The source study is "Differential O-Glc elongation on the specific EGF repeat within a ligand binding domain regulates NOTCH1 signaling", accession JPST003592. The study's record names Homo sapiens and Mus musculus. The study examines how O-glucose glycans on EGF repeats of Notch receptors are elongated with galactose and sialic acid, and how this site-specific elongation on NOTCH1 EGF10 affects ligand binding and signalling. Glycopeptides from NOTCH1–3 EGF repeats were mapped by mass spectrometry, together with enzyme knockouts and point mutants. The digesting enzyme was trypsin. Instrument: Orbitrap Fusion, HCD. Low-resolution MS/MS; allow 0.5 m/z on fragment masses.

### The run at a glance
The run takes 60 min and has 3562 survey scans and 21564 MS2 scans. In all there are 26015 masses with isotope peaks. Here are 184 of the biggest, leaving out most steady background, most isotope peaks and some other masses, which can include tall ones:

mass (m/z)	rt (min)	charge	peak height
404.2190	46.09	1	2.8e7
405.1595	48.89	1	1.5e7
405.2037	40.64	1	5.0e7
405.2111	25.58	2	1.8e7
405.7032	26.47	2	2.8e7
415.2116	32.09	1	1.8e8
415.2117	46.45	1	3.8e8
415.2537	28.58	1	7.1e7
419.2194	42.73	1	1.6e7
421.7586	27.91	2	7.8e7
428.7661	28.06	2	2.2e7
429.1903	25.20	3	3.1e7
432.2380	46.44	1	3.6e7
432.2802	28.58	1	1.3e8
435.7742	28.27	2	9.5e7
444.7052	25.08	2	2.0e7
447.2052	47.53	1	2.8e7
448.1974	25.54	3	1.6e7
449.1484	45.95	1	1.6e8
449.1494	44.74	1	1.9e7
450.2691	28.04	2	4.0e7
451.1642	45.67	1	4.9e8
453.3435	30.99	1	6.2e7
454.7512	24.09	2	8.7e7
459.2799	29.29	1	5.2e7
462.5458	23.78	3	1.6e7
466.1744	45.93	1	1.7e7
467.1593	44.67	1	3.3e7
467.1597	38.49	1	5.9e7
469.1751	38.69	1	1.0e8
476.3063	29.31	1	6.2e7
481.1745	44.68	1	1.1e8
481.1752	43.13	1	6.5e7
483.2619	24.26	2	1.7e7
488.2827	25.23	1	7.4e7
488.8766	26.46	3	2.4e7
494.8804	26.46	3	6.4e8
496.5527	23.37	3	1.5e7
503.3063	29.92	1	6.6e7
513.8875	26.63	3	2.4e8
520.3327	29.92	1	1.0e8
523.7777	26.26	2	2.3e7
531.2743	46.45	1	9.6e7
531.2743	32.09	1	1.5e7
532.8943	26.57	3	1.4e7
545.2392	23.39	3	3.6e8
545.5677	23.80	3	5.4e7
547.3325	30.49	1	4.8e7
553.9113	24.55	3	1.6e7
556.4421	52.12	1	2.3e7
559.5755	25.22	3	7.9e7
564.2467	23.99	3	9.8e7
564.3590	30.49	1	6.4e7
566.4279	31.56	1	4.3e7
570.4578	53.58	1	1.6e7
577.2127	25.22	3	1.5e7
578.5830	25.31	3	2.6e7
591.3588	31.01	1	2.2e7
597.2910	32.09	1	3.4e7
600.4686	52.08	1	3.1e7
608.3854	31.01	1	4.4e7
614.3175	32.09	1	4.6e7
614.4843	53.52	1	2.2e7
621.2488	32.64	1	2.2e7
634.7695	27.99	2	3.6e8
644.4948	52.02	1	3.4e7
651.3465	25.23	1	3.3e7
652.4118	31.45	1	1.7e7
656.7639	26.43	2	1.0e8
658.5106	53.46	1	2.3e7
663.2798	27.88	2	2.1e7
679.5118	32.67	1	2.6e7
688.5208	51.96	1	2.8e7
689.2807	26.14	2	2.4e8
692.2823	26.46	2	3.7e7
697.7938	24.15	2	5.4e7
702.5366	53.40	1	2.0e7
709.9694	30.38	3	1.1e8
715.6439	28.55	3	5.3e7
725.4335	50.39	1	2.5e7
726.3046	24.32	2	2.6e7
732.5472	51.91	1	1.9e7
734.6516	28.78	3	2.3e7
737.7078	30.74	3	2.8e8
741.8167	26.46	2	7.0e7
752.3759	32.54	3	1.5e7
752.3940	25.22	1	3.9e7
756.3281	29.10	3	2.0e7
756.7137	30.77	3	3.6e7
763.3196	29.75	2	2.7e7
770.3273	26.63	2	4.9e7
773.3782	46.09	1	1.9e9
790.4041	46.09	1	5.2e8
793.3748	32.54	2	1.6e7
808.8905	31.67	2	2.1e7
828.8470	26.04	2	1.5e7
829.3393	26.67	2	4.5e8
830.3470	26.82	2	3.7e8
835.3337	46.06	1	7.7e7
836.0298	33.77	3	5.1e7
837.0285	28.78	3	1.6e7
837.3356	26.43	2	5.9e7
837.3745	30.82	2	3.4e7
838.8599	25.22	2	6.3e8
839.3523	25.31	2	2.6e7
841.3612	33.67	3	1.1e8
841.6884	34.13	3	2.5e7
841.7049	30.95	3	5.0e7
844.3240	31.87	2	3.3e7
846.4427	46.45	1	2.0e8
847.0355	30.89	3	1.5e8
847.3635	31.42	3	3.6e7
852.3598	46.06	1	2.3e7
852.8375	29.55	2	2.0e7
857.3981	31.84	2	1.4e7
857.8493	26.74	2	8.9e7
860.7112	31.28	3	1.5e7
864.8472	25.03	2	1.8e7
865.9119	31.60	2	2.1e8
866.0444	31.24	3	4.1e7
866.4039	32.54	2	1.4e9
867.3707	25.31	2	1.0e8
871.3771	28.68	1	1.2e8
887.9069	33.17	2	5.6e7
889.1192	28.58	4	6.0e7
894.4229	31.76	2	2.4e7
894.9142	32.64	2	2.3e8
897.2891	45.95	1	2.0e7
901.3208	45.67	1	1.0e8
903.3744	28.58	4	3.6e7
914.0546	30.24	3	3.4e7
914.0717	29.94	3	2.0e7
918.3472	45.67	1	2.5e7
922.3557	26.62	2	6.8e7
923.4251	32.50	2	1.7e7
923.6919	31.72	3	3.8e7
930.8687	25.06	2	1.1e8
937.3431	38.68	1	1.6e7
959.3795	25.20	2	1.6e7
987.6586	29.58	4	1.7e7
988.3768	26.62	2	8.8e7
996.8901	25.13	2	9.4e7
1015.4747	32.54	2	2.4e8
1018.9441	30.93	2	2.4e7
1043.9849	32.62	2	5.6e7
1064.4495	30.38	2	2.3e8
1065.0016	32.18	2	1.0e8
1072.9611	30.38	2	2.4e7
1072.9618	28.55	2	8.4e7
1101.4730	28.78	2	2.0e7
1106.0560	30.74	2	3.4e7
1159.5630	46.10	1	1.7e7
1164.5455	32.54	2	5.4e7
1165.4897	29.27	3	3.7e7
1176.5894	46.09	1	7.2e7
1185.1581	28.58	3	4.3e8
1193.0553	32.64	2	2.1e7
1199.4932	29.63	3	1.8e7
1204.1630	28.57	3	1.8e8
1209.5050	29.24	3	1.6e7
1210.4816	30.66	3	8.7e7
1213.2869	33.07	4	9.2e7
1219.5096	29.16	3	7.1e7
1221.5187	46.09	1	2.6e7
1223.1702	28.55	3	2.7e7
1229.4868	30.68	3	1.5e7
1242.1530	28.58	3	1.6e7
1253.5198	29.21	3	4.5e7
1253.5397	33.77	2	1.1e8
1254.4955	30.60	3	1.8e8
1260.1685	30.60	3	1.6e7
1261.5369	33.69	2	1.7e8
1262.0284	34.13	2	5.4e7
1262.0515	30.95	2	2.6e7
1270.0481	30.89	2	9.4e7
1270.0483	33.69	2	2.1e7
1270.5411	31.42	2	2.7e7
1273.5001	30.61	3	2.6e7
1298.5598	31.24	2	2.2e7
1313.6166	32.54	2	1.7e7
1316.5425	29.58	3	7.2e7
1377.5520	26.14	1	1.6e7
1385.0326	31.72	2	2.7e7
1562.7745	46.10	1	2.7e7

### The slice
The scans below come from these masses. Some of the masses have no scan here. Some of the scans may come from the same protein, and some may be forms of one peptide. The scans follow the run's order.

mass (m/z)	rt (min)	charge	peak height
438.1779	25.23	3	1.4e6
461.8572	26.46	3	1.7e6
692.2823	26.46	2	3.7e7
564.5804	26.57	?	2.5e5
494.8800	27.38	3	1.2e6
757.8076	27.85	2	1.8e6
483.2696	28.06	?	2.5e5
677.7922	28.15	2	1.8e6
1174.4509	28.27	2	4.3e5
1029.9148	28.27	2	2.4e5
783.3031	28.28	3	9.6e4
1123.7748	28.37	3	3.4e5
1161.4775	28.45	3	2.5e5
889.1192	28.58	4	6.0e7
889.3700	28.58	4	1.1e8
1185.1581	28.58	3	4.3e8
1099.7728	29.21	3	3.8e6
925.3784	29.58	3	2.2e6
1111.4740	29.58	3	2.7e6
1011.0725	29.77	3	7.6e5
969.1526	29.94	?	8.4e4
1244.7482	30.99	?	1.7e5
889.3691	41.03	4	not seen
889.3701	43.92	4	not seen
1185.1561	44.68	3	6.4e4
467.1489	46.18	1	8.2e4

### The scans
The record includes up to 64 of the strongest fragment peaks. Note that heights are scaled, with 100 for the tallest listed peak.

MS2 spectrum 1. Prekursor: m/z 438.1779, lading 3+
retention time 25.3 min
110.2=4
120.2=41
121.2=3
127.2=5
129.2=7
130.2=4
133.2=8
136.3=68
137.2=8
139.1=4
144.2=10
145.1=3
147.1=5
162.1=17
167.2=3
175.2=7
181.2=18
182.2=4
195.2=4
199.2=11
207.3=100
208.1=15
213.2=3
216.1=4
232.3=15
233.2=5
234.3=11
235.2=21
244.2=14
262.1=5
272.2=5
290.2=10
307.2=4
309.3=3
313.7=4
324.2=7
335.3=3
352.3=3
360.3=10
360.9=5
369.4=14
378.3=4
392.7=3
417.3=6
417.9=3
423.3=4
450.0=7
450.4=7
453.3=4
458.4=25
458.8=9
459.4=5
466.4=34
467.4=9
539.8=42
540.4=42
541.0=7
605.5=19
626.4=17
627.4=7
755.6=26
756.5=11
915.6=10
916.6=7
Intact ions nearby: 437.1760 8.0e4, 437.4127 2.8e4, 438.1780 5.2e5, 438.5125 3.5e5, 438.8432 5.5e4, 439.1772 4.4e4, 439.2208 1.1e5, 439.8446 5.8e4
Likeliest peptide: SFYC[+57.0215]EC[+57.0215]PHGR (prob. 0.99)
From: Neurogenic locus notch homolog protein 1 (Notch1, Q01705, Mus musculus)
Fragment ions:
  110.2 immonium H
  120.2 immonium F
  136.3 immonium Y
  175.2 y1
  207.3 a2
  232.3 y2
  235.2 b2
  313.7 y5^2
  335.3 b5-H2O^2
  352.3 y3-NH3
  360.3 y8^3
  369.4 y3
  378.3 y6^2
  458.4 y7^2
  466.4 y4
  467.4 y4 iso1
  539.8 y8^2
  626.4 y5
  627.4 y5 iso1
  755.6 y6
  756.5 y6 iso1
  915.6 y7
  916.6 y7 iso1

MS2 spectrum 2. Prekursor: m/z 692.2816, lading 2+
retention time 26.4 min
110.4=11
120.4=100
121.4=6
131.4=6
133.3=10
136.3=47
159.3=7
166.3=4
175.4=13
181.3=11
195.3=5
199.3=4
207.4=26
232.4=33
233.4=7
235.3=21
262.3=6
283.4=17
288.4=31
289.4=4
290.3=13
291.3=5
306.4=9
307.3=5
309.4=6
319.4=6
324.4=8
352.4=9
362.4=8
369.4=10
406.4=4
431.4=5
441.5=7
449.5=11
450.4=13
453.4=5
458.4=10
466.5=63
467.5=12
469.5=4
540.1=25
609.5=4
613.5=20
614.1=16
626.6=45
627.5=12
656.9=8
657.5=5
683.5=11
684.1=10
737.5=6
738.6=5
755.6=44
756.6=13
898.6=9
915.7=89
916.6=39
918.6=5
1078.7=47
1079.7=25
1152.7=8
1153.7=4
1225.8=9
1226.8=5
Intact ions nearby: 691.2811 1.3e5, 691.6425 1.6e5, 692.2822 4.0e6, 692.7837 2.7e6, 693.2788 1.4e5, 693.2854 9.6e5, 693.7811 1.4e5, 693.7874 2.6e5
Compared with scan 1, the neutral mass is about 71.04 Da heavier. Recurring here: scan 1's y2, y3, y4, y5, y6, y7, y7^2 and y8^2. Shifted by that mass: scan 1's b2 to 306.4 (b3 here).
Likeliest peptide: ASFYC[+57.0215]EC[+57.0215]PHGR (prob. 0.99)
From: Neurogenic locus notch homolog protein 1 (Notch1, Q01705, Mus musculus)
Fragment ions:
  110.4 immonium H
  120.4 immonium F
  131.4 a2
  136.3 immonium Y
  159.3 b2
  175.4 y1
  232.4 y2
  288.4 b3-H2O
  306.4 b3
  352.4 y3-NH3
  369.4 y3
  441.5 a4
  449.5 y4-NH3 or y7-H2O^2
  458.4 y7^2
  466.5 y4
  467.5 y4 iso1
  469.5 b4
  540.1 y8^2
  609.5 y5-NH3
  613.5 y9^2
  626.6 y5
  627.5 y5 iso1
  656.9 y10^2
  683.5 precursor-H2O^2
  737.5 y6-H2O
  755.6 y6
  756.6 y6 iso1
  898.6 y7-NH3
  915.7 y7
  916.6 y7 iso1
  918.6 b7
  1078.7 y8
  1079.7 y8 iso1
  1152.7 b9
  1153.7 b9 iso1
  1225.8 y9
  1226.8 y9 iso1

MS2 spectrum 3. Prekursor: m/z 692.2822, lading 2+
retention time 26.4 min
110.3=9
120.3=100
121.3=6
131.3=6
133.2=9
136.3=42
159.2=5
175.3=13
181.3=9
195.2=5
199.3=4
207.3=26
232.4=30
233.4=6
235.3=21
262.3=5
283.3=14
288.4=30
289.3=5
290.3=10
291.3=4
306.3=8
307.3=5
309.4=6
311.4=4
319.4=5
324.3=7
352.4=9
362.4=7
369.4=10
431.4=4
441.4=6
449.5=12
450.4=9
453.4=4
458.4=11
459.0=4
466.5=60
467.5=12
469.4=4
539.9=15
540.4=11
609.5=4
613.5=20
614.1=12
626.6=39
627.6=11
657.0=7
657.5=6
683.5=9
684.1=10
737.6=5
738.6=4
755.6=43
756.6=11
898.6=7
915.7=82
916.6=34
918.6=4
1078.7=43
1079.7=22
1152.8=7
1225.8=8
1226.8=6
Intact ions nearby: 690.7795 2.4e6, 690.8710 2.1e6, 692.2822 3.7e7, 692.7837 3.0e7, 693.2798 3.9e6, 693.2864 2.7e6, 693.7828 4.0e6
Same precursor as scan 2 and at about the same time. Shared peaks include scan 2's y6, y7, y7^2, y8, y8^2, y9, y9^2 and y10^2.
Likeliest peptide: ASFYC[+57.0215]EC[+57.0215]PHGR (prob. 0.99)
From: Neurogenic locus notch homolog protein 1 (Notch1, Q01705, Mus musculus)
Fragment ions:
  110.3 immonium H
  120.3 immonium F
  131.3 a2
  136.3 immonium Y
  159.2 b2
  175.3 y1
  232.4 y2
  288.4 b3-H2O
  306.3 b3
  352.4 y3-NH3
  369.4 y3
  441.4 a4
  449.5 y4-NH3 or y7-H2O^2
  458.4 y7^2
  466.5 y4
  467.5 y4 iso1
  469.4 b4
  539.9 y8^2
  609.5 y5-NH3
  613.5 y9^2
  626.6 y5
  627.6 y5 iso1
  657.0 y10^2
  683.5 precursor-H2O^2
  737.6 y6-H2O
  755.6 y6
  756.6 y6 iso1
  898.6 y7-NH3
  915.7 y7
  916.6 y7 iso1
  918.6 b7
  1078.7 y8
  1079.7 y8 iso1
  1152.8 b9
  1225.8 y9
  1226.8 y9 iso1

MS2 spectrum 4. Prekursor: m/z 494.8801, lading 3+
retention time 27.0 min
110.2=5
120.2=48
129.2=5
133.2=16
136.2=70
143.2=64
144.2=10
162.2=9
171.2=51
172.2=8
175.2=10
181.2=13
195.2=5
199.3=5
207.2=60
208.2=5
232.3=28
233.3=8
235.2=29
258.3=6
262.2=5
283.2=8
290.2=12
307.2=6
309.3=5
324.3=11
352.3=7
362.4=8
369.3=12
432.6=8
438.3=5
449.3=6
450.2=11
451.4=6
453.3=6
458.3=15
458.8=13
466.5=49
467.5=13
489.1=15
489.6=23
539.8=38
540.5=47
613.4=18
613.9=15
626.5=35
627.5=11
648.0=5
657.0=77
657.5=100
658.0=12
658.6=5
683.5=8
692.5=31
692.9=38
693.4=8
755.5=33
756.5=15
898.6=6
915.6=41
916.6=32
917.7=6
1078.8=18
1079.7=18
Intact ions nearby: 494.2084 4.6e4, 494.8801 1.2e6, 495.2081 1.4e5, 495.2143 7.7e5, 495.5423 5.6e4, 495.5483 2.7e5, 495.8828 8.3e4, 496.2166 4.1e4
Relative to scan 3, this peptide measures about 99.07 Da heavier. Recurring here: scan 3's y4, y5, y6, y7, y7^2, y8^2, y9^2 and y10^2. Moved by the same mass: that scan's b2 to 258.3 (b3 here).
Likeliest peptide: VASFYC[+57.0215]EC[+57.0215]PHGR (prob. 0.99)
From: Neurogenic locus notch homolog protein 1 (Notch1, Q01705, Mus musculus)
Fragment ions:
  110.2 immonium H
  120.2 immonium F
  136.2 immonium Y
  143.2 a2
  171.2 b2
  175.2 y1
  232.3 y2
  258.3 b3
  352.3 y3-NH3
  369.3 y3
  438.3 y10^3
  458.3 y7^2
  466.5 y4
  467.5 y4 iso1
  489.1 precursor-H2O^3
  539.8 y8^2
  613.4 y9^2
  626.5 y5
  627.5 y5 iso1
  648.0 y10-H2O^2
  657.0 y10^2
  683.5 y11-H2O^2
  692.5 y11^2
  755.5 y6
  756.5 y6 iso1
  915.6 y7

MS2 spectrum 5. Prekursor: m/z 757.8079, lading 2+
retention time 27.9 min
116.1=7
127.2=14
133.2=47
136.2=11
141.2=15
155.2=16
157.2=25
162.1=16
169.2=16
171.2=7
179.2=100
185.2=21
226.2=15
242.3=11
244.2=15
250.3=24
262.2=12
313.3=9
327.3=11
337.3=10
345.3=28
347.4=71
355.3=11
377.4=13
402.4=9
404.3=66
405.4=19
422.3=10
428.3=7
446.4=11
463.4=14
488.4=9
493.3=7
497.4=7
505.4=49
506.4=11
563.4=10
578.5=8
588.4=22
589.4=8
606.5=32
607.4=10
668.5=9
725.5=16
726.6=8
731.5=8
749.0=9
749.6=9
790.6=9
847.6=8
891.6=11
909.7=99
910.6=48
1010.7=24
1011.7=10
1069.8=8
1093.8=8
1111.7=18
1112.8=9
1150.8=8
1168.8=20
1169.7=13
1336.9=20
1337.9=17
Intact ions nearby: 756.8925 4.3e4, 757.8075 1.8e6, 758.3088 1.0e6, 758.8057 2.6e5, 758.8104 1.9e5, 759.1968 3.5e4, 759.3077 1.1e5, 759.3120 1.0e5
Likeliest peptide: AIC[+57.0215]TC[+57.0215]PSGYTGPAC[+57.0215] (prob. 0.99)
From: Neurogenic locus notch homolog protein 1 (Notch1, Q01705, Mus musculus)
Fragment ions:
  136.2 immonium Y
  157.2 a2
  179.2 y1
  185.2 b2
  250.3 y2
  327.3 b3-H2O
  345.3 b3
  347.4 y3
  404.3 y4
  405.4 y4 iso1
  428.3 b4-H2O
  446.4 b4
  505.4 y5
  506.4 y5 iso1
  578.5 a5
  588.4 b5-H2O
  589.4 b5-H2O iso1
  606.5 b5
  607.4 b5 iso1
  668.5 y6
  725.5 y7
  726.6 y7 iso1
  749.0 precursor-H2O^2
  790.6 b7
  847.6 b8
  891.6 y9-H2O
  909.7 y9
  910.6 y9 iso1
  1010.7 b9
  1011.7 b9 iso1
  1069.8 y10
  1093.8 b10-H2O
  1111.7 b10
  1112.8 b10 iso1
  1150.8 b11-H2O
  1168.8 b11
  1169.7 b11 iso1
  1336.9 b13
  1337.9 b13 iso1

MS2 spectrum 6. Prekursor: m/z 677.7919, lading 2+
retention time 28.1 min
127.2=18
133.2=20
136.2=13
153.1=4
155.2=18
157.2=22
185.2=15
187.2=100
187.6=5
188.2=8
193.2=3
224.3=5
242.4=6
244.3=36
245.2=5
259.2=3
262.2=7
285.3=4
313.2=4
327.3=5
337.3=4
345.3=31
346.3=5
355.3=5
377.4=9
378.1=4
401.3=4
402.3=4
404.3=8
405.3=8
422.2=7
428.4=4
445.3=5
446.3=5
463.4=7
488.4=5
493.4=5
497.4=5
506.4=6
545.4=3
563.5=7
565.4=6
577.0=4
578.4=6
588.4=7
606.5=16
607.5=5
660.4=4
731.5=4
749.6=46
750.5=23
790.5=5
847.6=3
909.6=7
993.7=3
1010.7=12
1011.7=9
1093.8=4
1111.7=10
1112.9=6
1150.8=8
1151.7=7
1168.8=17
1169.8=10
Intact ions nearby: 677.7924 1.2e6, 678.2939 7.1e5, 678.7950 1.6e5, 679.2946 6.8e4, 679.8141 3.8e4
Relative to scan 5, this peptide measures about 160.03 Da lighter. Recurring here: scan 5's b2, b4, b5, b7, b8, b10 and b11. Shifted by that mass: scan 5's y3 to 187.2 (y2 here), y4 to 244.3 (y3 here), y7 to 565.4 (y6 here), y9 to 749.6 (y8 here), y10 to 909.6 (y9 here).
Likeliest peptide: AIC[+57.0215]TC[+57.0215]PSGYTGPA (prob. 0.99)
From: Neurogenic locus notch homolog protein 1 (Notch1, Q01705, Mus musculus)
Fragment ions:
  136.2 immonium Y
  157.2 a2
  185.2 b2
  187.2 y2
  244.3 y3
  345.3 y4 or b3
  428.4 b4-H2O
  446.3 b4
  565.4 y6
  578.4 a5
  588.4 b5-H2O
  606.5 b5
  607.5 b5 iso1
  731.5 y8-H2O
  749.6 y8
  750.5 y8 iso1
  790.5 b7
  847.6 b8
  909.6 y9
  1010.7 y10 or b9
  1111.7 b10
  1112.9 b10 iso1
  1150.8 b11-H2O
  1151.7 b11-H2O iso1
  1168.8 b11
  1169.8 b11 iso1

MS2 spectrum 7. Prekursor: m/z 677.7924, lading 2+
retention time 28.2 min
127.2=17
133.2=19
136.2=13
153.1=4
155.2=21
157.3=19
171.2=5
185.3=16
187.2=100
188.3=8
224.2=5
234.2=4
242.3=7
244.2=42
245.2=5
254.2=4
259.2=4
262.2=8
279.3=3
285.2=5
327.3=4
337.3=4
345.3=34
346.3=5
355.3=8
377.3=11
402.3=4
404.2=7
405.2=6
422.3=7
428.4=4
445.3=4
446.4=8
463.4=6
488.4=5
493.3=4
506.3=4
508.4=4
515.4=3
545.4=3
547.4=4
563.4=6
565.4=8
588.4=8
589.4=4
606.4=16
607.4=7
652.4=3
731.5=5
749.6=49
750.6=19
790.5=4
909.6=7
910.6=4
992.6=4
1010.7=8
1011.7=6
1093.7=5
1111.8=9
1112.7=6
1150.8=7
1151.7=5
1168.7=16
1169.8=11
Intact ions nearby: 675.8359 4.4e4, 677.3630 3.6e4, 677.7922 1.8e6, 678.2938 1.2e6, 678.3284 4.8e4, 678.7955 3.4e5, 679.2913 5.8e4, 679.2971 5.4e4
Same precursor as scan 6 and at about the same time. The peaks in common include scan 6's b7, b10, b11, y2, y3, y6, y8 and y9.
Likeliest peptide: AIC[+57.0215]TC[+57.0215]PSGYTGPA (prob. 0.99)
From: Neurogenic locus notch homolog protein 1 (Notch1, Q01705, Mus musculus)
Fragment ions:
  136.2 immonium Y
  157.3 a2
  185.3 b2
  187.2 y2
  244.2 y3
  345.3 y4 or b3
  428.4 b4-H2O
  446.4 b4
  508.4 y5
  547.4 y6-H2O
  565.4 y6
  588.4 b5-H2O
  606.4 b5
  607.4 b5 iso1
  652.4 y7
  731.5 y8-H2O
  749.6 y8
  750.6 y8 iso1
  790.5 b7
  909.6 y9
  910.6 y9 iso1
  1010.7 y10
  1011.7 y10 iso1
  1093.7 b10-H2O
  1111.8 b10
  1112.7 b10 iso1
  1168.7 b11
  1169.8 b11 iso1

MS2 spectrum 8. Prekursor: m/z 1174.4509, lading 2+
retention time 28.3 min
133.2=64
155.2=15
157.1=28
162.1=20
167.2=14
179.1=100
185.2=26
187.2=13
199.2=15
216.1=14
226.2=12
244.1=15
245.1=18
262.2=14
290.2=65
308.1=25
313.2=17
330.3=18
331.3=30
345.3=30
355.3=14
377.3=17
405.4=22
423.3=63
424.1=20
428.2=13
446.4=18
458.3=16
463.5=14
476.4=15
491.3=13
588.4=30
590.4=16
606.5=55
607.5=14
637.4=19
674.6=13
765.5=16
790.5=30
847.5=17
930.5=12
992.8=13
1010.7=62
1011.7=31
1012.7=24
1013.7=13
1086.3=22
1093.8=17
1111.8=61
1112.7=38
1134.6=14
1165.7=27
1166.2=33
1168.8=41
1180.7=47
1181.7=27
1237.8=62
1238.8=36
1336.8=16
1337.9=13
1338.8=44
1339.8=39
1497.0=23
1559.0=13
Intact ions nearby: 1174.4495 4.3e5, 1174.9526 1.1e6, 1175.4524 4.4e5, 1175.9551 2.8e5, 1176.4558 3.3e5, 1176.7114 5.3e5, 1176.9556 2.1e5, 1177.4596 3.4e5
Against scan 5, the neutral mass is about 833.29 Da heavier. The peaks in common include scan 5's b5, b7, b8, b9, b10, b11, b13 and y1. Moved by the same mass: that scan's y3 to 1180.7 (y10 here), y4 to 1237.8 (y11 here), y5 to 1338.8 (y12 here), y7 to 1559.0 (y14 here).
Likeliest peptide: AIC[+57.0215]TC[+57.0215]PSGYTGPAC[+57.0215]SQDVDEC[+57.0215] (prob. 0.99)
From: Neurogenic locus notch homolog protein 1 (Notch1, Q01705, Mus musculus)
Fragment ions:
  167.2 b2-H2O
  179.1 y1
  185.2 b2
  308.1 y2
  345.3 b3
  405.4 y3-H2O
  423.3 y3
  428.2 b4-H2O
  446.4 b4
  588.4 b5-H2O
  606.5 b5
  607.5 b5 iso1
  637.4 y5
  765.5 y6
  790.5 b7
  847.5 b8
  992.8 b9-H2O
  1010.7 b9
  1011.7 b9 iso1
  1093.8 b10-H2O
  1111.8 b10
  1112.7 b10 iso1
  1165.7 precursor-H2O^2
  1168.8 b11
  1180.7 y10
  1181.7 y10 iso1
  1237.8 y11
  1238.8 y11 iso1
  1336.8 b13
  1337.9 b13 iso1
  1338.8 y12
  1339.8 y12 iso1
  1497.0 b14
  1559.0 y14

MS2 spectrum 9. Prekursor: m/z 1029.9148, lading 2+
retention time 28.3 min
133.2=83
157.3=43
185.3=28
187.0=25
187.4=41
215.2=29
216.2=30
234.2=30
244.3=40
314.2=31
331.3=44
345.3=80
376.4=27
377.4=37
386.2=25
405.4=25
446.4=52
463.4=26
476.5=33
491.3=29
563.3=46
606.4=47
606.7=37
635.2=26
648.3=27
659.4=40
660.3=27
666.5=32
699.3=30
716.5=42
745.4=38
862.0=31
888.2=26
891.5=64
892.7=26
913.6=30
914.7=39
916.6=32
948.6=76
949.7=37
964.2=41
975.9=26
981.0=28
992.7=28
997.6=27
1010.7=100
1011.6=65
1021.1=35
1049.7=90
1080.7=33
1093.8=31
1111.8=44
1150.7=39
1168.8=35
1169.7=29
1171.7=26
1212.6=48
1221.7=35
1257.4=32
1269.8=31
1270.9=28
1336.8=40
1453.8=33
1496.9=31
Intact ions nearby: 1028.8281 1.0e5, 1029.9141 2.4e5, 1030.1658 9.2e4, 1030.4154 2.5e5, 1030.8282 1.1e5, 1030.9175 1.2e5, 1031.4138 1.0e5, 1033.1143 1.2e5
Relative to scan 8, this peptide measures about 289.07 Da lighter. Recurring here: scan 8's b3, b4, b5, b9, b10, b11, b13 and b14. Shifted by that mass: that scan's y6 to 476.5 (y4 here), y10 to 891.5 (y8 here), y11 to 948.6 (y9 here), y12 to 1049.7 (y10 here), y14 to 1269.8 (y12 here).
Likeliest peptide: AIC[+57.0215]TC[+57.0215]PSGYTGPAC[+57.0215]SQDVD (prob. 0.99)
From: Neurogenic locus notch homolog protein 1 (Notch1, Q01705, Mus musculus)
Fragment ions:
  157.3 a2
  185.3 b2
  215.2 y2-H2O
  345.3 b3
  446.4 b4
  476.5 y4
  563.3 y5
  606.4 b5
  891.5 y8
  892.7 y8 iso1
  948.6 y9
  949.7 y9 iso1
  992.7 b9-H2O
  1010.7 b9
  1011.6 b9 iso1
  1021.1 precursor-H2O^2
  1049.7 y10
  1111.8 b10
  1150.7 b11-H2O
  1168.8 b11
  1169.7 b11 iso1
  1212.6 y11
  1269.8 y12
  1270.9 y12 iso1
  1336.8 b13
  1453.8 y14
  1496.9 b14

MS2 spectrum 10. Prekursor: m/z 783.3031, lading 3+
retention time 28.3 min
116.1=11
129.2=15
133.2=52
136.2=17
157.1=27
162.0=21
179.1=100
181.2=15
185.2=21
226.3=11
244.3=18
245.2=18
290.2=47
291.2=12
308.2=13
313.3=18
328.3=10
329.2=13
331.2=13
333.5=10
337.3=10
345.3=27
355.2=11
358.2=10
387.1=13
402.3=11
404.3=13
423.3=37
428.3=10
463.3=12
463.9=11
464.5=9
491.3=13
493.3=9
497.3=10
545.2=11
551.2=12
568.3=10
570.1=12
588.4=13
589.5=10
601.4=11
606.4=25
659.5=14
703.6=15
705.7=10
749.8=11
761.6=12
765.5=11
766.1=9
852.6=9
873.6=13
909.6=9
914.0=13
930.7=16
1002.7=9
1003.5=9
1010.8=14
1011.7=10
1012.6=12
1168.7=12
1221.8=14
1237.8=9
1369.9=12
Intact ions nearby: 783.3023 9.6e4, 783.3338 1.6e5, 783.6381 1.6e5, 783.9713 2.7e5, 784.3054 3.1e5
The same neutral mass as scan 8, at another charge and at about the same time. The peaks in common include that scan's b2, b3, b5, b11, y1, y2, y3 and y6.
Likeliest peptide: AIC[+57.0215]TC[+57.0215]PSGYTGPAC[+57.0215]SQDVDEC[+57.0215] (prob. 0.99)
From: Neurogenic locus notch homolog protein 1 (Notch1, Q01705, Mus musculus)
Fragment ions:
  136.2 immonium Y
  179.1 y1
  185.2 b2
  290.2 y2-H2O
  308.2 y2
  345.3 b3
  423.3 y3
  428.3 b4-H2O
  588.4 b5-H2O
  606.4 b5
  765.5 y6
  852.6 y7
  914.0 b17^2
  1168.7 b11

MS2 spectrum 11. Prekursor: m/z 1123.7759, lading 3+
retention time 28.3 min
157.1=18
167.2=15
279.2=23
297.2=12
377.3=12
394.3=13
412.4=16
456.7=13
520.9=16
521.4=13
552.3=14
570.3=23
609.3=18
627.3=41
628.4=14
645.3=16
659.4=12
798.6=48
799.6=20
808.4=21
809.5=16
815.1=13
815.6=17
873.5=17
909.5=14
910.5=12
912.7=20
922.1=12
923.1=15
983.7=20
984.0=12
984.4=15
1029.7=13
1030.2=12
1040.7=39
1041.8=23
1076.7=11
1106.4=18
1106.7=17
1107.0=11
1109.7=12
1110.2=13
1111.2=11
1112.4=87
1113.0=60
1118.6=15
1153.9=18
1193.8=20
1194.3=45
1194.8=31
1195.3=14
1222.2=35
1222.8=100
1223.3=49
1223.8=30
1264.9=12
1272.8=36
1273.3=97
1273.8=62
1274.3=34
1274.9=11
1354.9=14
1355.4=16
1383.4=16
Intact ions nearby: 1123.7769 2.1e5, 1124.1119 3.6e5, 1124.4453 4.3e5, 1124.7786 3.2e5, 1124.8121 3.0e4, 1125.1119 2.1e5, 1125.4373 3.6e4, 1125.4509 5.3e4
Likeliest peptide: C[+57.0215]TC[+57.0215]PSGYTGPAC[+57.0215]SQDVDEC[+57.0215]ALGANPC[+57.0215]EHAGK (prob. 0.90)
From: Neurogenic locus notch homolog protein 1 (Notch1, Q01705, Mus musculus)
Fragment ions:
  394.3 a3
  412.4 y4
  798.6 y7
  799.6 y7 iso1
  808.4 b7-H2O
  815.1 y15^2
  909.5 b8-H2O
  912.7 y8
  922.1 y17^2
  983.7 y9
  984.4 b9
  1029.7 y19^2
  1040.7 y10
  1041.8 y10 iso1
  1153.9 y11
  1193.8 y22^2
  1222.2 y23^2
  1272.8 y24^2

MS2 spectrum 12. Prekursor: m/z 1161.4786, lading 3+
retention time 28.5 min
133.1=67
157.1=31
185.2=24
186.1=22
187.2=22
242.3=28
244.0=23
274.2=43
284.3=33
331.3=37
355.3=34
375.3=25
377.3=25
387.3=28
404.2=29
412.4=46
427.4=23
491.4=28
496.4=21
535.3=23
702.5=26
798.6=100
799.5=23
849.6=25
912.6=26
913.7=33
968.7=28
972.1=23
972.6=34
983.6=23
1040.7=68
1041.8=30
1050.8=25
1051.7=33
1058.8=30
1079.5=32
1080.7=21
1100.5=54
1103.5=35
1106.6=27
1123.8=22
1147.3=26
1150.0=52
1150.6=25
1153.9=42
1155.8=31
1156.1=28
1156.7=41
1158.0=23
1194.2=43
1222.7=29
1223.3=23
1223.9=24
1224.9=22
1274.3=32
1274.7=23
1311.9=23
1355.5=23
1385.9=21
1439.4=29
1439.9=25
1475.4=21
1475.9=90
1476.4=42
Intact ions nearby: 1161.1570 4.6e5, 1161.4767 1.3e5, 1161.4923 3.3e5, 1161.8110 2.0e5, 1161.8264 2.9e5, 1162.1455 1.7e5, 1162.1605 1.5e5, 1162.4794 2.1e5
Compared with scan 11, this peptide measures about 113.11 Da heavier. Recurring here: that scan's y4, y7, y8, y9, y10 and y11.
Likeliest peptide: IC[+57.0215]TC[+57.0215]PSGYTGPAC[+57.0215]SQDVDEC[+57.0215]ALGANPC[+57.0215]EHAGK (prob. 0.90)
From: Neurogenic locus notch homolog protein 1 (Notch1, Q01705, Mus musculus)
Fragment ions:
  274.2 b2
  375.3 b3
  412.4 y4
  535.3 b4
  798.6 y7
  799.5 y7 iso1
  912.6 y8
  983.6 y9
  1040.7 y10
  1041.8 y10 iso1
  1153.9 y11
  1155.8 precursor-H2O^3
  1156.7 b21-H2O^2

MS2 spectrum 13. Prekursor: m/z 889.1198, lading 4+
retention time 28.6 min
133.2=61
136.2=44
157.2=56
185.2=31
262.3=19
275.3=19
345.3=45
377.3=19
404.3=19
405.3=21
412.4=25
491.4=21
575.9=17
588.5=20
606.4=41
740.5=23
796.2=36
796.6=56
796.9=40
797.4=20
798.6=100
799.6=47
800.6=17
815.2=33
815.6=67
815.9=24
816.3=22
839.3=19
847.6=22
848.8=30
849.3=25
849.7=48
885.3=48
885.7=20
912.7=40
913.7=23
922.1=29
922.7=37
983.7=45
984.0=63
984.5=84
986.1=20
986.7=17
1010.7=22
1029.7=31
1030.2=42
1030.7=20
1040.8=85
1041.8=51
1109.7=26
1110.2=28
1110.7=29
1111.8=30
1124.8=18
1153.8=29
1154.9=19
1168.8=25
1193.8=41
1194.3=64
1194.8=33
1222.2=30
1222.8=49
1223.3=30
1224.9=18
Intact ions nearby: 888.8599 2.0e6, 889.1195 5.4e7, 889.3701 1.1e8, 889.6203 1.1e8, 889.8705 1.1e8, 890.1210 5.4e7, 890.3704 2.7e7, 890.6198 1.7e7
Relative to scan 12, the neutral mass is about 71.04 Da heavier. Recurring here: scan 12's y4, y7, y8, y9, y10 and y11. Shifted by that mass: that scan's b2 to 345.3 (b3 here), b4 to 606.4 (b5 here).
Likeliest peptide: AIC[+57.0215]TC[+57.0215]PSGYTGPAC[+57.0215]SQDVDEC[+57.0215]ALGANPC[+57.0215]EHAGK (prob. 0.99)
From: Neurogenic locus notch homolog protein 1 (Notch1, Q01705, Mus musculus)
Fragment ions:
  136.2 immonium Y
  185.2 b2
  275.3 y3
  345.3 b3
  412.4 y4
  588.5 b5-H2O
  606.4 b5
  740.5 y20^3
  796.2 y22^3
  798.6 y7
  799.6 y7 iso1
  815.2 y15^2 or y23^3
  847.6 b8 or b16-H2O^2
  912.7 y8
  913.7 y8 iso1
  922.1 y17^2
  983.7 y9
  986.1 y18^2
  1010.7 b9
  1029.7 y19^2
  1040.8 y10
  1041.8 y10 iso1
  1109.7 y20^2
  1111.8 b10
  1153.8 y11
  1154.9 y11 iso1
  1193.8 y22^2
  1222.2 y23^2
  1224.9 y12

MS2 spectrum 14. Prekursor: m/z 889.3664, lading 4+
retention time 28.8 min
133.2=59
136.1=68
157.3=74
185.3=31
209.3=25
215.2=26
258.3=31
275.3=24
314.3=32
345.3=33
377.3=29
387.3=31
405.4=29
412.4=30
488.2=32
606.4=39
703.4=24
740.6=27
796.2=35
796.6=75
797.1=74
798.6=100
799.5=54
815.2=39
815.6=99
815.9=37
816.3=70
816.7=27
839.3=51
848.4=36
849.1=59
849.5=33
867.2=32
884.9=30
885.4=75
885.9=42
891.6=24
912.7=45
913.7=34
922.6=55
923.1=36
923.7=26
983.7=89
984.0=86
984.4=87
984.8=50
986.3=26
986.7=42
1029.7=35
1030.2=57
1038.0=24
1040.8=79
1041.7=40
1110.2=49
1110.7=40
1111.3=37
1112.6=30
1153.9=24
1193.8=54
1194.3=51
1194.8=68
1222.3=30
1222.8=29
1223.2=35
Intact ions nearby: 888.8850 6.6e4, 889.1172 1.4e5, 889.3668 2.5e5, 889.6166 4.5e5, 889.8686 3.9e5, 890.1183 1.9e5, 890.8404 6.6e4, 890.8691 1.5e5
Relative to scan 13, the neutral mass is about 0.99 Da heavier. Shared peaks include scan 13's b2, b3, b5, y3, y4, y7, y20^3 and y22^3.
Likeliest peptide: AIC[+57.0215]TC[+57.0215]PSGYTGPAC[+57.0215]SQDVDEC[+57.0215]ALGAN[+0.9840]PC[+57.0215]EHAGK (prob. 0.80); or AIC[+57.0215]TC[+57.0215]PSGYTGPAC[+57.0215]SQ[+0.9840]DVDEC[+57.0215]ALGANPC[+57.0215]EHAGK (prob. 0.05)
The fragments leave the site open.
From: Neurogenic locus notch homolog protein 1 (Notch1, Q01705, Mus musculus)
Fragment ions (top candidate):
  136.1 immonium Y
  157.3 a2
  185.3 b2
  275.3 y3
  345.3 b3
  412.4 y4
  606.4 b5
  703.4 b6
  740.6 y20^3
  796.6 y22^3
  798.6 y7
  799.5 y7 iso1
  815.6 y23^3 or y15^2
  922.6 y17^2 or y26^3
  984.0 y28^3
  984.4 y9
  986.7 y18^2
  1030.2 y19^2
  1110.2 y20^2
  1194.3 y22^2
  1222.8 y23^2

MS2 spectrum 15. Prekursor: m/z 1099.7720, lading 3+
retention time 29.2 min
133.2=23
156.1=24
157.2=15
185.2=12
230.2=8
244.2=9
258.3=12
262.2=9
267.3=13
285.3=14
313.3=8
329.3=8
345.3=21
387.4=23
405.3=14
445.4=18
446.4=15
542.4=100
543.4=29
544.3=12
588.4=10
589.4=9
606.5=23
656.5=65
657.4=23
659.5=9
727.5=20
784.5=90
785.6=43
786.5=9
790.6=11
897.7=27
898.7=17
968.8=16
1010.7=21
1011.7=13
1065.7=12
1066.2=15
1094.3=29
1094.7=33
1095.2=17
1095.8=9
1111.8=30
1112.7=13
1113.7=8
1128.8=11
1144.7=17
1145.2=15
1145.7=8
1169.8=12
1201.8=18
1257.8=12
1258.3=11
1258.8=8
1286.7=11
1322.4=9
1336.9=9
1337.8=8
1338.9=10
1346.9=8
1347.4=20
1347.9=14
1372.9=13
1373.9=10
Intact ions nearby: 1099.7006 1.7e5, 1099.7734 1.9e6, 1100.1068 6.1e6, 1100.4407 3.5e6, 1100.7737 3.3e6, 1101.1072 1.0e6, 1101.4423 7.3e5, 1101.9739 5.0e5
Against scan 13, the neutral mass is about 256.16 Da lighter. Shared peaks include scan 13's b3, b5, b9 and b10. Shifted by that mass: scan 13's y7 to 542.4 (y4 here), y8 to 656.5 (y5 here), y9 to 727.5 (y6 here), y10 to 784.5 (y7 here), y11 to 897.7 (y8 here).
Likeliest peptide: AIC[+57.0215]TC[+57.0215]PSGYTGPAC[+57.0215]SQDVDEC[+57.0215]ALGANPC[+57.0215]EH (prob. 0.99)
From: Neurogenic locus notch homolog protein 1 (Notch1, Q01705, Mus musculus)
Fragment ions:
  267.3 y2-H2O
  285.3 y2
  345.3 b3
  445.4 y3
  542.4 y4
  543.4 y4 iso1
  588.4 b5-H2O
  606.5 b5
  656.5 y5
  657.4 y5 iso1
  727.5 y6
  784.5 y7
  785.6 y7 iso1
  790.6 b7
  897.7 y8
  898.7 y8 iso1
  1010.7 b9
  1011.7 b9 iso1
  1065.7 y19^2
  1111.8 b10
  1112.7 b10 iso1
  1128.8 y10
  1144.7 y21^2
  1257.8 y11
  1336.9 b13
  1337.8 b13 iso1
  1346.9 y25^2

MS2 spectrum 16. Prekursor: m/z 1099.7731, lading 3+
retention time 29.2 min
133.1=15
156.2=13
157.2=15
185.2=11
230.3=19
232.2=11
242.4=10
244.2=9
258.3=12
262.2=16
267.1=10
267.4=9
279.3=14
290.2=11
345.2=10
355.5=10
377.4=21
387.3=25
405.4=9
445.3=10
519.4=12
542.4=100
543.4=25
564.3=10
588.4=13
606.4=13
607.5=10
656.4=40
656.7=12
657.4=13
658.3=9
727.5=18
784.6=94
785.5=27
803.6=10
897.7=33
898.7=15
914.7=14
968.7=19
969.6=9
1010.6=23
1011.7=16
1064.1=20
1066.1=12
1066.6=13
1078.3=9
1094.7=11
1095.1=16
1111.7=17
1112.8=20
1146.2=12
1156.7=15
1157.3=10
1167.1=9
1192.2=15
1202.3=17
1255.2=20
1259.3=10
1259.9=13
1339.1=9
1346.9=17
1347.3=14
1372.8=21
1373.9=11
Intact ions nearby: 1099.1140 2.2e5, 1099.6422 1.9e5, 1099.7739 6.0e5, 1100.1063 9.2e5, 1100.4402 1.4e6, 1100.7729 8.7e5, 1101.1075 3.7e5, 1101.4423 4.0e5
The same precursor as scan 15 and at about the same time. The peaks in common include scan 15's b10, y3, y4, y5, y6, y7, y8 and y25^2.
Likeliest peptide: AIC[+57.0215]TC[+57.0215]PSGYTGPAC[+57.0215]SQDVDEC[+57.0215]ALGANPC[+57.0215]EH (prob. 0.99)
From: Neurogenic locus notch homolog protein 1 (Notch1, Q01705, Mus musculus)
Fragment ions:
  156.2 y1
  185.2 b2
  445.3 y3
  542.4 y4
  543.4 y4 iso1
  588.4 b5-H2O
  606.4 b5
  656.4 y5
  727.5 y6
  784.6 y7
  785.5 y7 iso1
  897.7 y8
  898.7 y8 iso1
  968.7 y9
  969.6 y9 iso1
  1010.6 b9
  1011.7 b9 iso1
  1111.7 b10
  1156.7 b21-H2O^2
  1192.2 b22-H2O^2
  1346.9 y25^2
  1372.8 y12
  1373.9 y12 iso1

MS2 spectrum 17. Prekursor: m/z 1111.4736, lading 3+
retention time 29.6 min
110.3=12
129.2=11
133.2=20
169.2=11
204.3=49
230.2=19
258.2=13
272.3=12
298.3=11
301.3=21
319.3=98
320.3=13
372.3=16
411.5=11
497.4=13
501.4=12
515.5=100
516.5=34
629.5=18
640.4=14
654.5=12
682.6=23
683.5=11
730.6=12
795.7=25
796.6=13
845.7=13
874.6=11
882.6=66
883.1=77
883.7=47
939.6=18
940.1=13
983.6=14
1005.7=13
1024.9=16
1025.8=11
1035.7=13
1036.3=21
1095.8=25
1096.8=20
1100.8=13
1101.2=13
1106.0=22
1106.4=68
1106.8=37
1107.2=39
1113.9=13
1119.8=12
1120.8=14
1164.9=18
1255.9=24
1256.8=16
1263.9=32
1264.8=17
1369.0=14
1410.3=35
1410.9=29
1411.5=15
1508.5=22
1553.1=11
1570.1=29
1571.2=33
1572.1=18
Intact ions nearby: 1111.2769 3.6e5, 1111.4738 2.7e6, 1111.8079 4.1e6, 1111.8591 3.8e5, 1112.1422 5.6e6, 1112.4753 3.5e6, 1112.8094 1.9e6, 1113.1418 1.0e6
Likeliest peptide: TGLLC[+57.0215]HLNDAC[+57.0215]ISNPC[+57.0215]NEGSNC[+57.0215]DTNPVN[+0.9840]GK (prob. 0.98)
From: Neurogenic locus notch homolog protein 1 (Notch1, Q01705, Mus musculus)
Fragment ions:
  110.3 immonium H
  204.3 y2
  272.3 b3
  301.3 y3-H2O
  319.3 y3
  497.4 y5-H2O
  515.5 y5
  516.5 y5 iso1
  629.5 y6
  654.5 a6
  682.6 b6
  683.5 b6 iso1
  730.6 y7
  795.7 b7
  796.6 b7 iso1
  845.7 y8
  882.6 y16^2
  939.6 y17^2
  1005.7 y9
  1024.9 b9
  1025.8 b9 iso1
  1035.7 b18^2
  1095.8 b10
  1096.8 b10 iso1
  1119.8 y10 or y20^2
  1164.9 b21^2
  1255.9 b11
  1256.8 b11 iso1
  1263.9 y12
  1264.8 y12 iso1
  1369.0 b12
  1570.1 b14
  1571.2 b14 iso1

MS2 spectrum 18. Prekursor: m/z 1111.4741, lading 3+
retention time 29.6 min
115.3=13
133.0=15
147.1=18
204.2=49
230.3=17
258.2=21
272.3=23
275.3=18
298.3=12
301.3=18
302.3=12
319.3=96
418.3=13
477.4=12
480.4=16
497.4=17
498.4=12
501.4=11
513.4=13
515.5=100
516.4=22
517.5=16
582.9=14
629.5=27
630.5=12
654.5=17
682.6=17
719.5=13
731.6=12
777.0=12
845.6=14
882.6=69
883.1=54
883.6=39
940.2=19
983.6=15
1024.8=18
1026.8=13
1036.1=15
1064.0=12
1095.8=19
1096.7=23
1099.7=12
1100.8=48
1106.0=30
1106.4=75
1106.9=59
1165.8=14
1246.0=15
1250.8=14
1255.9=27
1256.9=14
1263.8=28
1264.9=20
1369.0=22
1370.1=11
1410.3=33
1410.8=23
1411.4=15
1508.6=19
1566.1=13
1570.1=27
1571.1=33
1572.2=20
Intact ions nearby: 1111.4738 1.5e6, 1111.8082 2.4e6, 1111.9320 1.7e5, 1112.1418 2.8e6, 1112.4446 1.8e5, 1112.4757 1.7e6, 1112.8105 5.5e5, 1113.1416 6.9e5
Same precursor as scan 17 and at about the same time. The peaks in common include scan 17's b14, y2, y3, y5, y6, y8, y12 and y16^2.
Likeliest peptide: TGLLC[+57.0215]HLNDAC[+57.0215]ISNPC[+57.0215]NEGSNC[+57.0215]DTNPVN[+0.9840]GK (prob. 0.98)
From: Neurogenic locus notch homolog protein 1 (Notch1, Q01705, Mus musculus)
Fragment ions:
  147.1 y1
  204.2 y2
  272.3 b3
  319.3 y3
  418.3 y4
  515.5 y5
  516.4 y5 iso1
  629.5 y6
  630.5 y6 iso1
  682.6 b6
  845.6 y8
  882.6 y16^2
  1024.8 b9
  1026.8 b18-H2O^2
  1064.0 b19^2
  1095.8 b10
  1255.9 b11
  1256.9 b11 iso1
  1263.8 y12
  1264.9 y12 iso1
  1369.0 b12
  1370.1 b12 iso1
  1570.1 b14

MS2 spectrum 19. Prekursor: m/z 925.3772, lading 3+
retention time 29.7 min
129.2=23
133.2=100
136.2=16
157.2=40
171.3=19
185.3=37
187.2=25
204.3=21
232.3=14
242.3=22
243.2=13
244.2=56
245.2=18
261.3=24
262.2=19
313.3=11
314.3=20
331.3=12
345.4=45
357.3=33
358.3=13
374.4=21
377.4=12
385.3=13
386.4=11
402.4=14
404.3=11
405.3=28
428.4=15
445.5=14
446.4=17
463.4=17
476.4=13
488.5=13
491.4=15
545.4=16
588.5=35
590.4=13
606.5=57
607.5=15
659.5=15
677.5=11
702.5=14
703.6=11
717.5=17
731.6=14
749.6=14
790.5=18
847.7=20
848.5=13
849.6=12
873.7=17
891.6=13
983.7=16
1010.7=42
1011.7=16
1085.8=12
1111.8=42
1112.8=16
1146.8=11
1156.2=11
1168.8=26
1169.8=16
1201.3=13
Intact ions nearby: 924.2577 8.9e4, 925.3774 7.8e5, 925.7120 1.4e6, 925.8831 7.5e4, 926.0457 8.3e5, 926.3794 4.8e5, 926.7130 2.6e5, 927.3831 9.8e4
Against scan 10, this peptide measures about 426.22 Da heavier. Recurring here: that scan's b2, b3, b5 and b11.
Likeliest peptide: AIC[+57.0215]TC[+57.0215]PSGYTGPAC[+57.0215]SQDVDEC[+57.0215]ALGAN (prob. 0.99)
From: Neurogenic locus notch homolog protein 1 (Notch1, Q01705, Mus musculus)
Fragment ions:
  133.2 y1
  136.2 immonium Y
  157.2 a2
  185.3 b2
  187.2 y2-NH3
  204.3 y2
  244.2 y3-NH3
  261.3 y3
  345.4 b3
  357.3 y4-NH3
  374.4 y4
  428.4 b4-H2O or y5-NH3
  445.5 y5
  446.4 b4
  588.5 b5-H2O or y6-NH3
  606.5 b5
  607.5 b5 iso1
  717.5 y7-NH3
  790.5 b7
  847.7 b8 or b16-H2O^2
  1010.7 b9
  1011.7 b9 iso1
  1085.8 b20^2
  1111.8 b10
  1112.8 b10 iso1
  1168.8 b11
  1169.8 b11 iso1
  1201.3 b22^2

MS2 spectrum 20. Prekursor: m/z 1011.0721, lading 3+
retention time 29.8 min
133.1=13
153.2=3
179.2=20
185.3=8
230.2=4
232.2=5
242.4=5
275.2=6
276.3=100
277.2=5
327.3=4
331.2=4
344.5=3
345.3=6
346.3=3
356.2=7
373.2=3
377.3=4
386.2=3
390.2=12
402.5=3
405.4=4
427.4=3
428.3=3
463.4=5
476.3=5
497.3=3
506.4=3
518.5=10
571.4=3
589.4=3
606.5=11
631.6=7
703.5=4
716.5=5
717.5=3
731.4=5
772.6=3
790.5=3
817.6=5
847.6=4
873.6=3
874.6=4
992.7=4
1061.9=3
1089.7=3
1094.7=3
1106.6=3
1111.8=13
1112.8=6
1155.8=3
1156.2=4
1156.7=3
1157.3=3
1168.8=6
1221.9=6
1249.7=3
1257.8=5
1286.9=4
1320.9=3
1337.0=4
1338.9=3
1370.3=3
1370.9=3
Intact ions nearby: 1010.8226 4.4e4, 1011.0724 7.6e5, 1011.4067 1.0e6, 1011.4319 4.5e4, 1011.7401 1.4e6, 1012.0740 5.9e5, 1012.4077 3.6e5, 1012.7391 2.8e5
Against scan 19, the neutral mass is about 257.08 Da heavier. The peaks in common include that scan's b2, b3, b5, b7, b10 and b11. Moved by the same mass: scan 19's b4 to 703.5 (b6 here), y1 to 390.2 (y3 here), y3 to 518.5 (y5 here), y4 to 631.6 (y6 here).
Likeliest peptide: AIC[+57.0215]TC[+57.0215]PSGYTGPAC[+57.0215]SQDVDEC[+57.0215]ALGANPC[+57.0215] (prob. 0.99)
From: Neurogenic locus notch homolog protein 1 (Notch1, Q01705, Mus musculus)
Fragment ions:
  179.2 y1
  185.3 b2
  276.3 y2
  327.3 b3-H2O
  345.3 b3
  390.2 y3
  518.5 y5
  606.5 b5
  631.6 y6
  703.5 b6
  790.5 b7
  992.7 b9-H2O
  1106.6 y10
  1111.8 b10
  1112.8 b10 iso1
  1168.8 b11
  1257.8 b23^2
  1320.9 y12

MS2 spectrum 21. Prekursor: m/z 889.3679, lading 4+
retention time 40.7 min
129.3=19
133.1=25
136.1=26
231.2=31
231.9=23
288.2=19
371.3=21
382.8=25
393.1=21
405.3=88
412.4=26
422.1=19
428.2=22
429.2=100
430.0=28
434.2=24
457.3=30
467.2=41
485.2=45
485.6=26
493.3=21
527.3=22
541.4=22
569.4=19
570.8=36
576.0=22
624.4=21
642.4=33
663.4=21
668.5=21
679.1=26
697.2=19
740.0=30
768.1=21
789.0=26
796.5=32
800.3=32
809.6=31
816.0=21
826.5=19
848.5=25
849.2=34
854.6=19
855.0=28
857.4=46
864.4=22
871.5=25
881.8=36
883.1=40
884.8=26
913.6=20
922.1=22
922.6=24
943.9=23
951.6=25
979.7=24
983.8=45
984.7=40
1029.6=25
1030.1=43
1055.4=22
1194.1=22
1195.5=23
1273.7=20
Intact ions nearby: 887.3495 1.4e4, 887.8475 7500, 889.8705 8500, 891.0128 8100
Likeliest peptide: AIC[+57.0215]TC[+57.0215]PSGYTGPAC[+57.0215]SQDVDEC[+57.0215]ALGAN[+0.9840]PC[+57.0215]EHAGK (prob. 0.35); or AIC[+57.0215]TC[+57.0215]PSGYTGPAC[+57.0215]SQ[+0.9840]DVDEC[+57.0215]ALGANPC[+57.0215]EHAGK (prob. 0.05)
The fragments leave the site open.
From: Neurogenic locus notch homolog protein 1 (Notch1, Q01705, Mus musculus), if the peptide is right
Fragment ions (top candidate):
  136.1 immonium Y
  412.4 y4
  428.2 b4-H2O
  457.3 y8^2
  541.4 y5
  796.5 y22^3
  849.2 y24^3
  922.6 y17^2 or y26^3
  951.6 y27^3
  983.8 y28^3
  1030.1 y19^2
  1194.1 y22^2

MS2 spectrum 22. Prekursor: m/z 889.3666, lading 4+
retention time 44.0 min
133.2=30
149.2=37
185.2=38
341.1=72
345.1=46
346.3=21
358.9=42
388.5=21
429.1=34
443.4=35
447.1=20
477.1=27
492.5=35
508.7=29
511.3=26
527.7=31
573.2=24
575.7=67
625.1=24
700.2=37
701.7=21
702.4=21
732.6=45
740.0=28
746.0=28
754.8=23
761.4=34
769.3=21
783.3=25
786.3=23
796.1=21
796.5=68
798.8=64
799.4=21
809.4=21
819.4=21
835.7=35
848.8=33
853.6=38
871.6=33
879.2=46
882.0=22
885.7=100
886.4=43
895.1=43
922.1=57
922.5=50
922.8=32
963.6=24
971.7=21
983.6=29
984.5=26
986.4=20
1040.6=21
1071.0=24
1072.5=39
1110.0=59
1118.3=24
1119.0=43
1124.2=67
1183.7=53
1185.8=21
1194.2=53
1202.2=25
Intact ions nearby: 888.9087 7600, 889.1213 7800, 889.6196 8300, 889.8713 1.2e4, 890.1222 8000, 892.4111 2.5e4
Likeliest peptide: AIC[+57.0215]TC[+57.0215]PSGYTGPAC[+57.0215]SQ[+0.9840]DVDEC[+57.0215]ALGANPC[+57.0215]EHAGK (prob. 0.40); or AIC[+57.0215]TC[+57.0215]PSGYTGPAC[+57.0215]SQDVDEC[+57.0215]ALGAN[+0.9840]PC[+57.0215]EHAGK (prob. 0.15)
The fragments leave the site open.
From: Neurogenic locus notch homolog protein 1 (Notch1, Q01705, Mus musculus), if the peptide is right
Fragment ions (top candidate):
  185.2 b2
  345.1 b3
  492.5 y9^2
  796.5 y22^3
  819.4 a8
  922.1 y17^2
  922.8 y26^3
  983.6 y9
  986.4 y18^2
  1040.6 y10
  1071.0 y30^3
  1110.0 y20^2
  1124.2 y31^3
  1194.2 y22^2

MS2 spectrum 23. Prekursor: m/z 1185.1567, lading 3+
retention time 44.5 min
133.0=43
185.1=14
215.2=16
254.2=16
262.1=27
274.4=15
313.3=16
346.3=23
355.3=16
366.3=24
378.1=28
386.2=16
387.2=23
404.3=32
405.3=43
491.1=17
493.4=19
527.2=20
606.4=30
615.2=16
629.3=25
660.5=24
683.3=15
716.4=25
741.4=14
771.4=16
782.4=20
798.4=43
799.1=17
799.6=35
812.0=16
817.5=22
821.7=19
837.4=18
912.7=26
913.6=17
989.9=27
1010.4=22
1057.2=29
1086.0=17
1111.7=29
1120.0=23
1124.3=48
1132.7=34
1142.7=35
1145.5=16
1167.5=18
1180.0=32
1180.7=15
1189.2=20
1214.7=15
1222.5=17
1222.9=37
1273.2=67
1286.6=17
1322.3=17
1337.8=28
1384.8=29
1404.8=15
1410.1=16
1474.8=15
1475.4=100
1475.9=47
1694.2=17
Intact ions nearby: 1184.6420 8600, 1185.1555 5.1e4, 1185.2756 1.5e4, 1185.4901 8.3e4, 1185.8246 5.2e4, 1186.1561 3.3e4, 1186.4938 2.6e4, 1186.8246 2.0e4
Same neutral mass as scan 13, in a different charge state, but 16 min later. The peaks in common include scan 13's b2, b5, b9, b10, y7, y8 and y23^2.
Likeliest peptide: AIC[+57.0215]TC[+57.0215]PSGYTGPAC[+57.0215]SQDVDEC[+57.0215]ALGANPC[+57.0215]EHAGK (prob. 0.60)
From: Neurogenic locus notch homolog protein 1 (Notch1, Q01705, Mus musculus), if the peptide is right
Fragment ions:
  185.1 b2
  606.4 b5
  615.2 y17^3
  798.4 y7
  912.7 y8
  913.6 y8 iso1
  1010.4 b9
  1111.7 b10
  1222.5 y23^2
  1384.8 y13
  1474.8 y28^2

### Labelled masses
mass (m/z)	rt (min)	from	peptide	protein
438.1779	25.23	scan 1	SFYC[+57.0215]EC[+57.0215]PHGR	Notch1
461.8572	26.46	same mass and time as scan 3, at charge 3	ASFYC[+57.0215]EC[+57.0215]PHGR	Notch1
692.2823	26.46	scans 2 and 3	ASFYC[+57.0215]EC[+57.0215]PHGR	Notch1
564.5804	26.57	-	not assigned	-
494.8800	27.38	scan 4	VASFYC[+57.0215]EC[+57.0215]PHGR	Notch1
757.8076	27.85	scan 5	AIC[+57.0215]TC[+57.0215]PSGYTGPAC[+57.0215]	Notch1
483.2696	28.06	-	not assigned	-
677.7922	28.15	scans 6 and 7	AIC[+57.0215]TC[+57.0215]PSGYTGPA	Notch1
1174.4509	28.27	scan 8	AIC[+57.0215]TC[+57.0215]PSGYTGPAC[+57.0215]SQDVDEC[+57.0215]	Notch1
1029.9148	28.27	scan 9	AIC[+57.0215]TC[+57.0215]PSGYTGPAC[+57.0215]SQDVD	Notch1
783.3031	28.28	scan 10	AIC[+57.0215]TC[+57.0215]PSGYTGPAC[+57.0215]SQDVDEC[+57.0215]	Notch1
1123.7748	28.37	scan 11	C[+57.0215]TC[+57.0215]PSGYTGPAC[+57.0215]SQDVDEC[+57.0215]ALGANPC[+57.0215]EHAGK	Notch1
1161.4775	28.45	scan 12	IC[+57.0215]TC[+57.0215]PSGYTGPAC[+57.0215]SQDVDEC[+57.0215]ALGANPC[+57.0215]EHAGK	Notch1
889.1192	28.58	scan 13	AIC[+57.0215]TC[+57.0215]PSGYTGPAC[+57.0215]SQDVDEC[+57.0215]ALGANPC[+57.0215]EHAGK	Notch1
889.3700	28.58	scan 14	AIC[+57.0215]TC[+57.0215]PSGYTGPAC[+57.0215]SQDVDEC[+57.0215]ALGAN[+0.9840]PC[+57.0215]EHAGK (site uncertain)	Notch1
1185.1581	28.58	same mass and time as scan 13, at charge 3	AIC[+57.0215]TC[+57.0215]PSGYTGPAC[+57.0215]SQDVDEC[+57.0215]ALGANPC[+57.0215]EHAGK	Notch1
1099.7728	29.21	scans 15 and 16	AIC[+57.0215]TC[+57.0215]PSGYTGPAC[+57.0215]SQDVDEC[+57.0215]ALGANPC[+57.0215]EH	Notch1
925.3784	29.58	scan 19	AIC[+57.0215]TC[+57.0215]PSGYTGPAC[+57.0215]SQDVDEC[+57.0215]ALGAN	Notch1
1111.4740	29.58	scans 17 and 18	TGLLC[+57.0215]HLNDAC[+57.0215]ISNPC[+57.0215]NEGSNC[+57.0215]DTNPVN[+0.9840]GK	Notch1
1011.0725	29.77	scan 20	AIC[+57.0215]TC[+57.0215]PSGYTGPAC[+57.0215]SQDVDEC[+57.0215]ALGANPC[+57.0215]	Notch1
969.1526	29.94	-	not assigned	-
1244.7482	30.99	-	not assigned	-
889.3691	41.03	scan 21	AIC[+57.0215]TC[+57.0215]PSGYTGPAC[+57.0215]SQDVDEC[+57.0215]ALGAN[+0.9840]PC[+57.0215]EHAGK (only a guess)	Notch1, if the peptide is right
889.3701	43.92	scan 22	AIC[+57.0215]TC[+57.0215]PSGYTGPAC[+57.0215]SQ[+0.9840]DVDEC[+57.0215]ALGANPC[+57.0215]EHAGK (only a guess)	Notch1, if the peptide is right
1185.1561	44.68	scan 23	AIC[+57.0215]TC[+57.0215]PSGYTGPAC[+57.0215]SQDVDEC[+57.0215]ALGANPC[+57.0215]EHAGK (uncertain)	Notch1, if the peptide is right
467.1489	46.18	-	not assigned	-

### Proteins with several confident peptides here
- Scans 1, 2, 3, 4, 5, 6, 7, 8, 9, 10, 11, 12, 13, 14, 15, 16, 17, 18, 19 and 20: 14 peptides of Neurogenic locus notch homolog protein 1 (Notch1, Q01705, Mus musculus). These scans cover residues 354-428 of its 2531 residues. Scans 21, 22 and 23 may belong here too.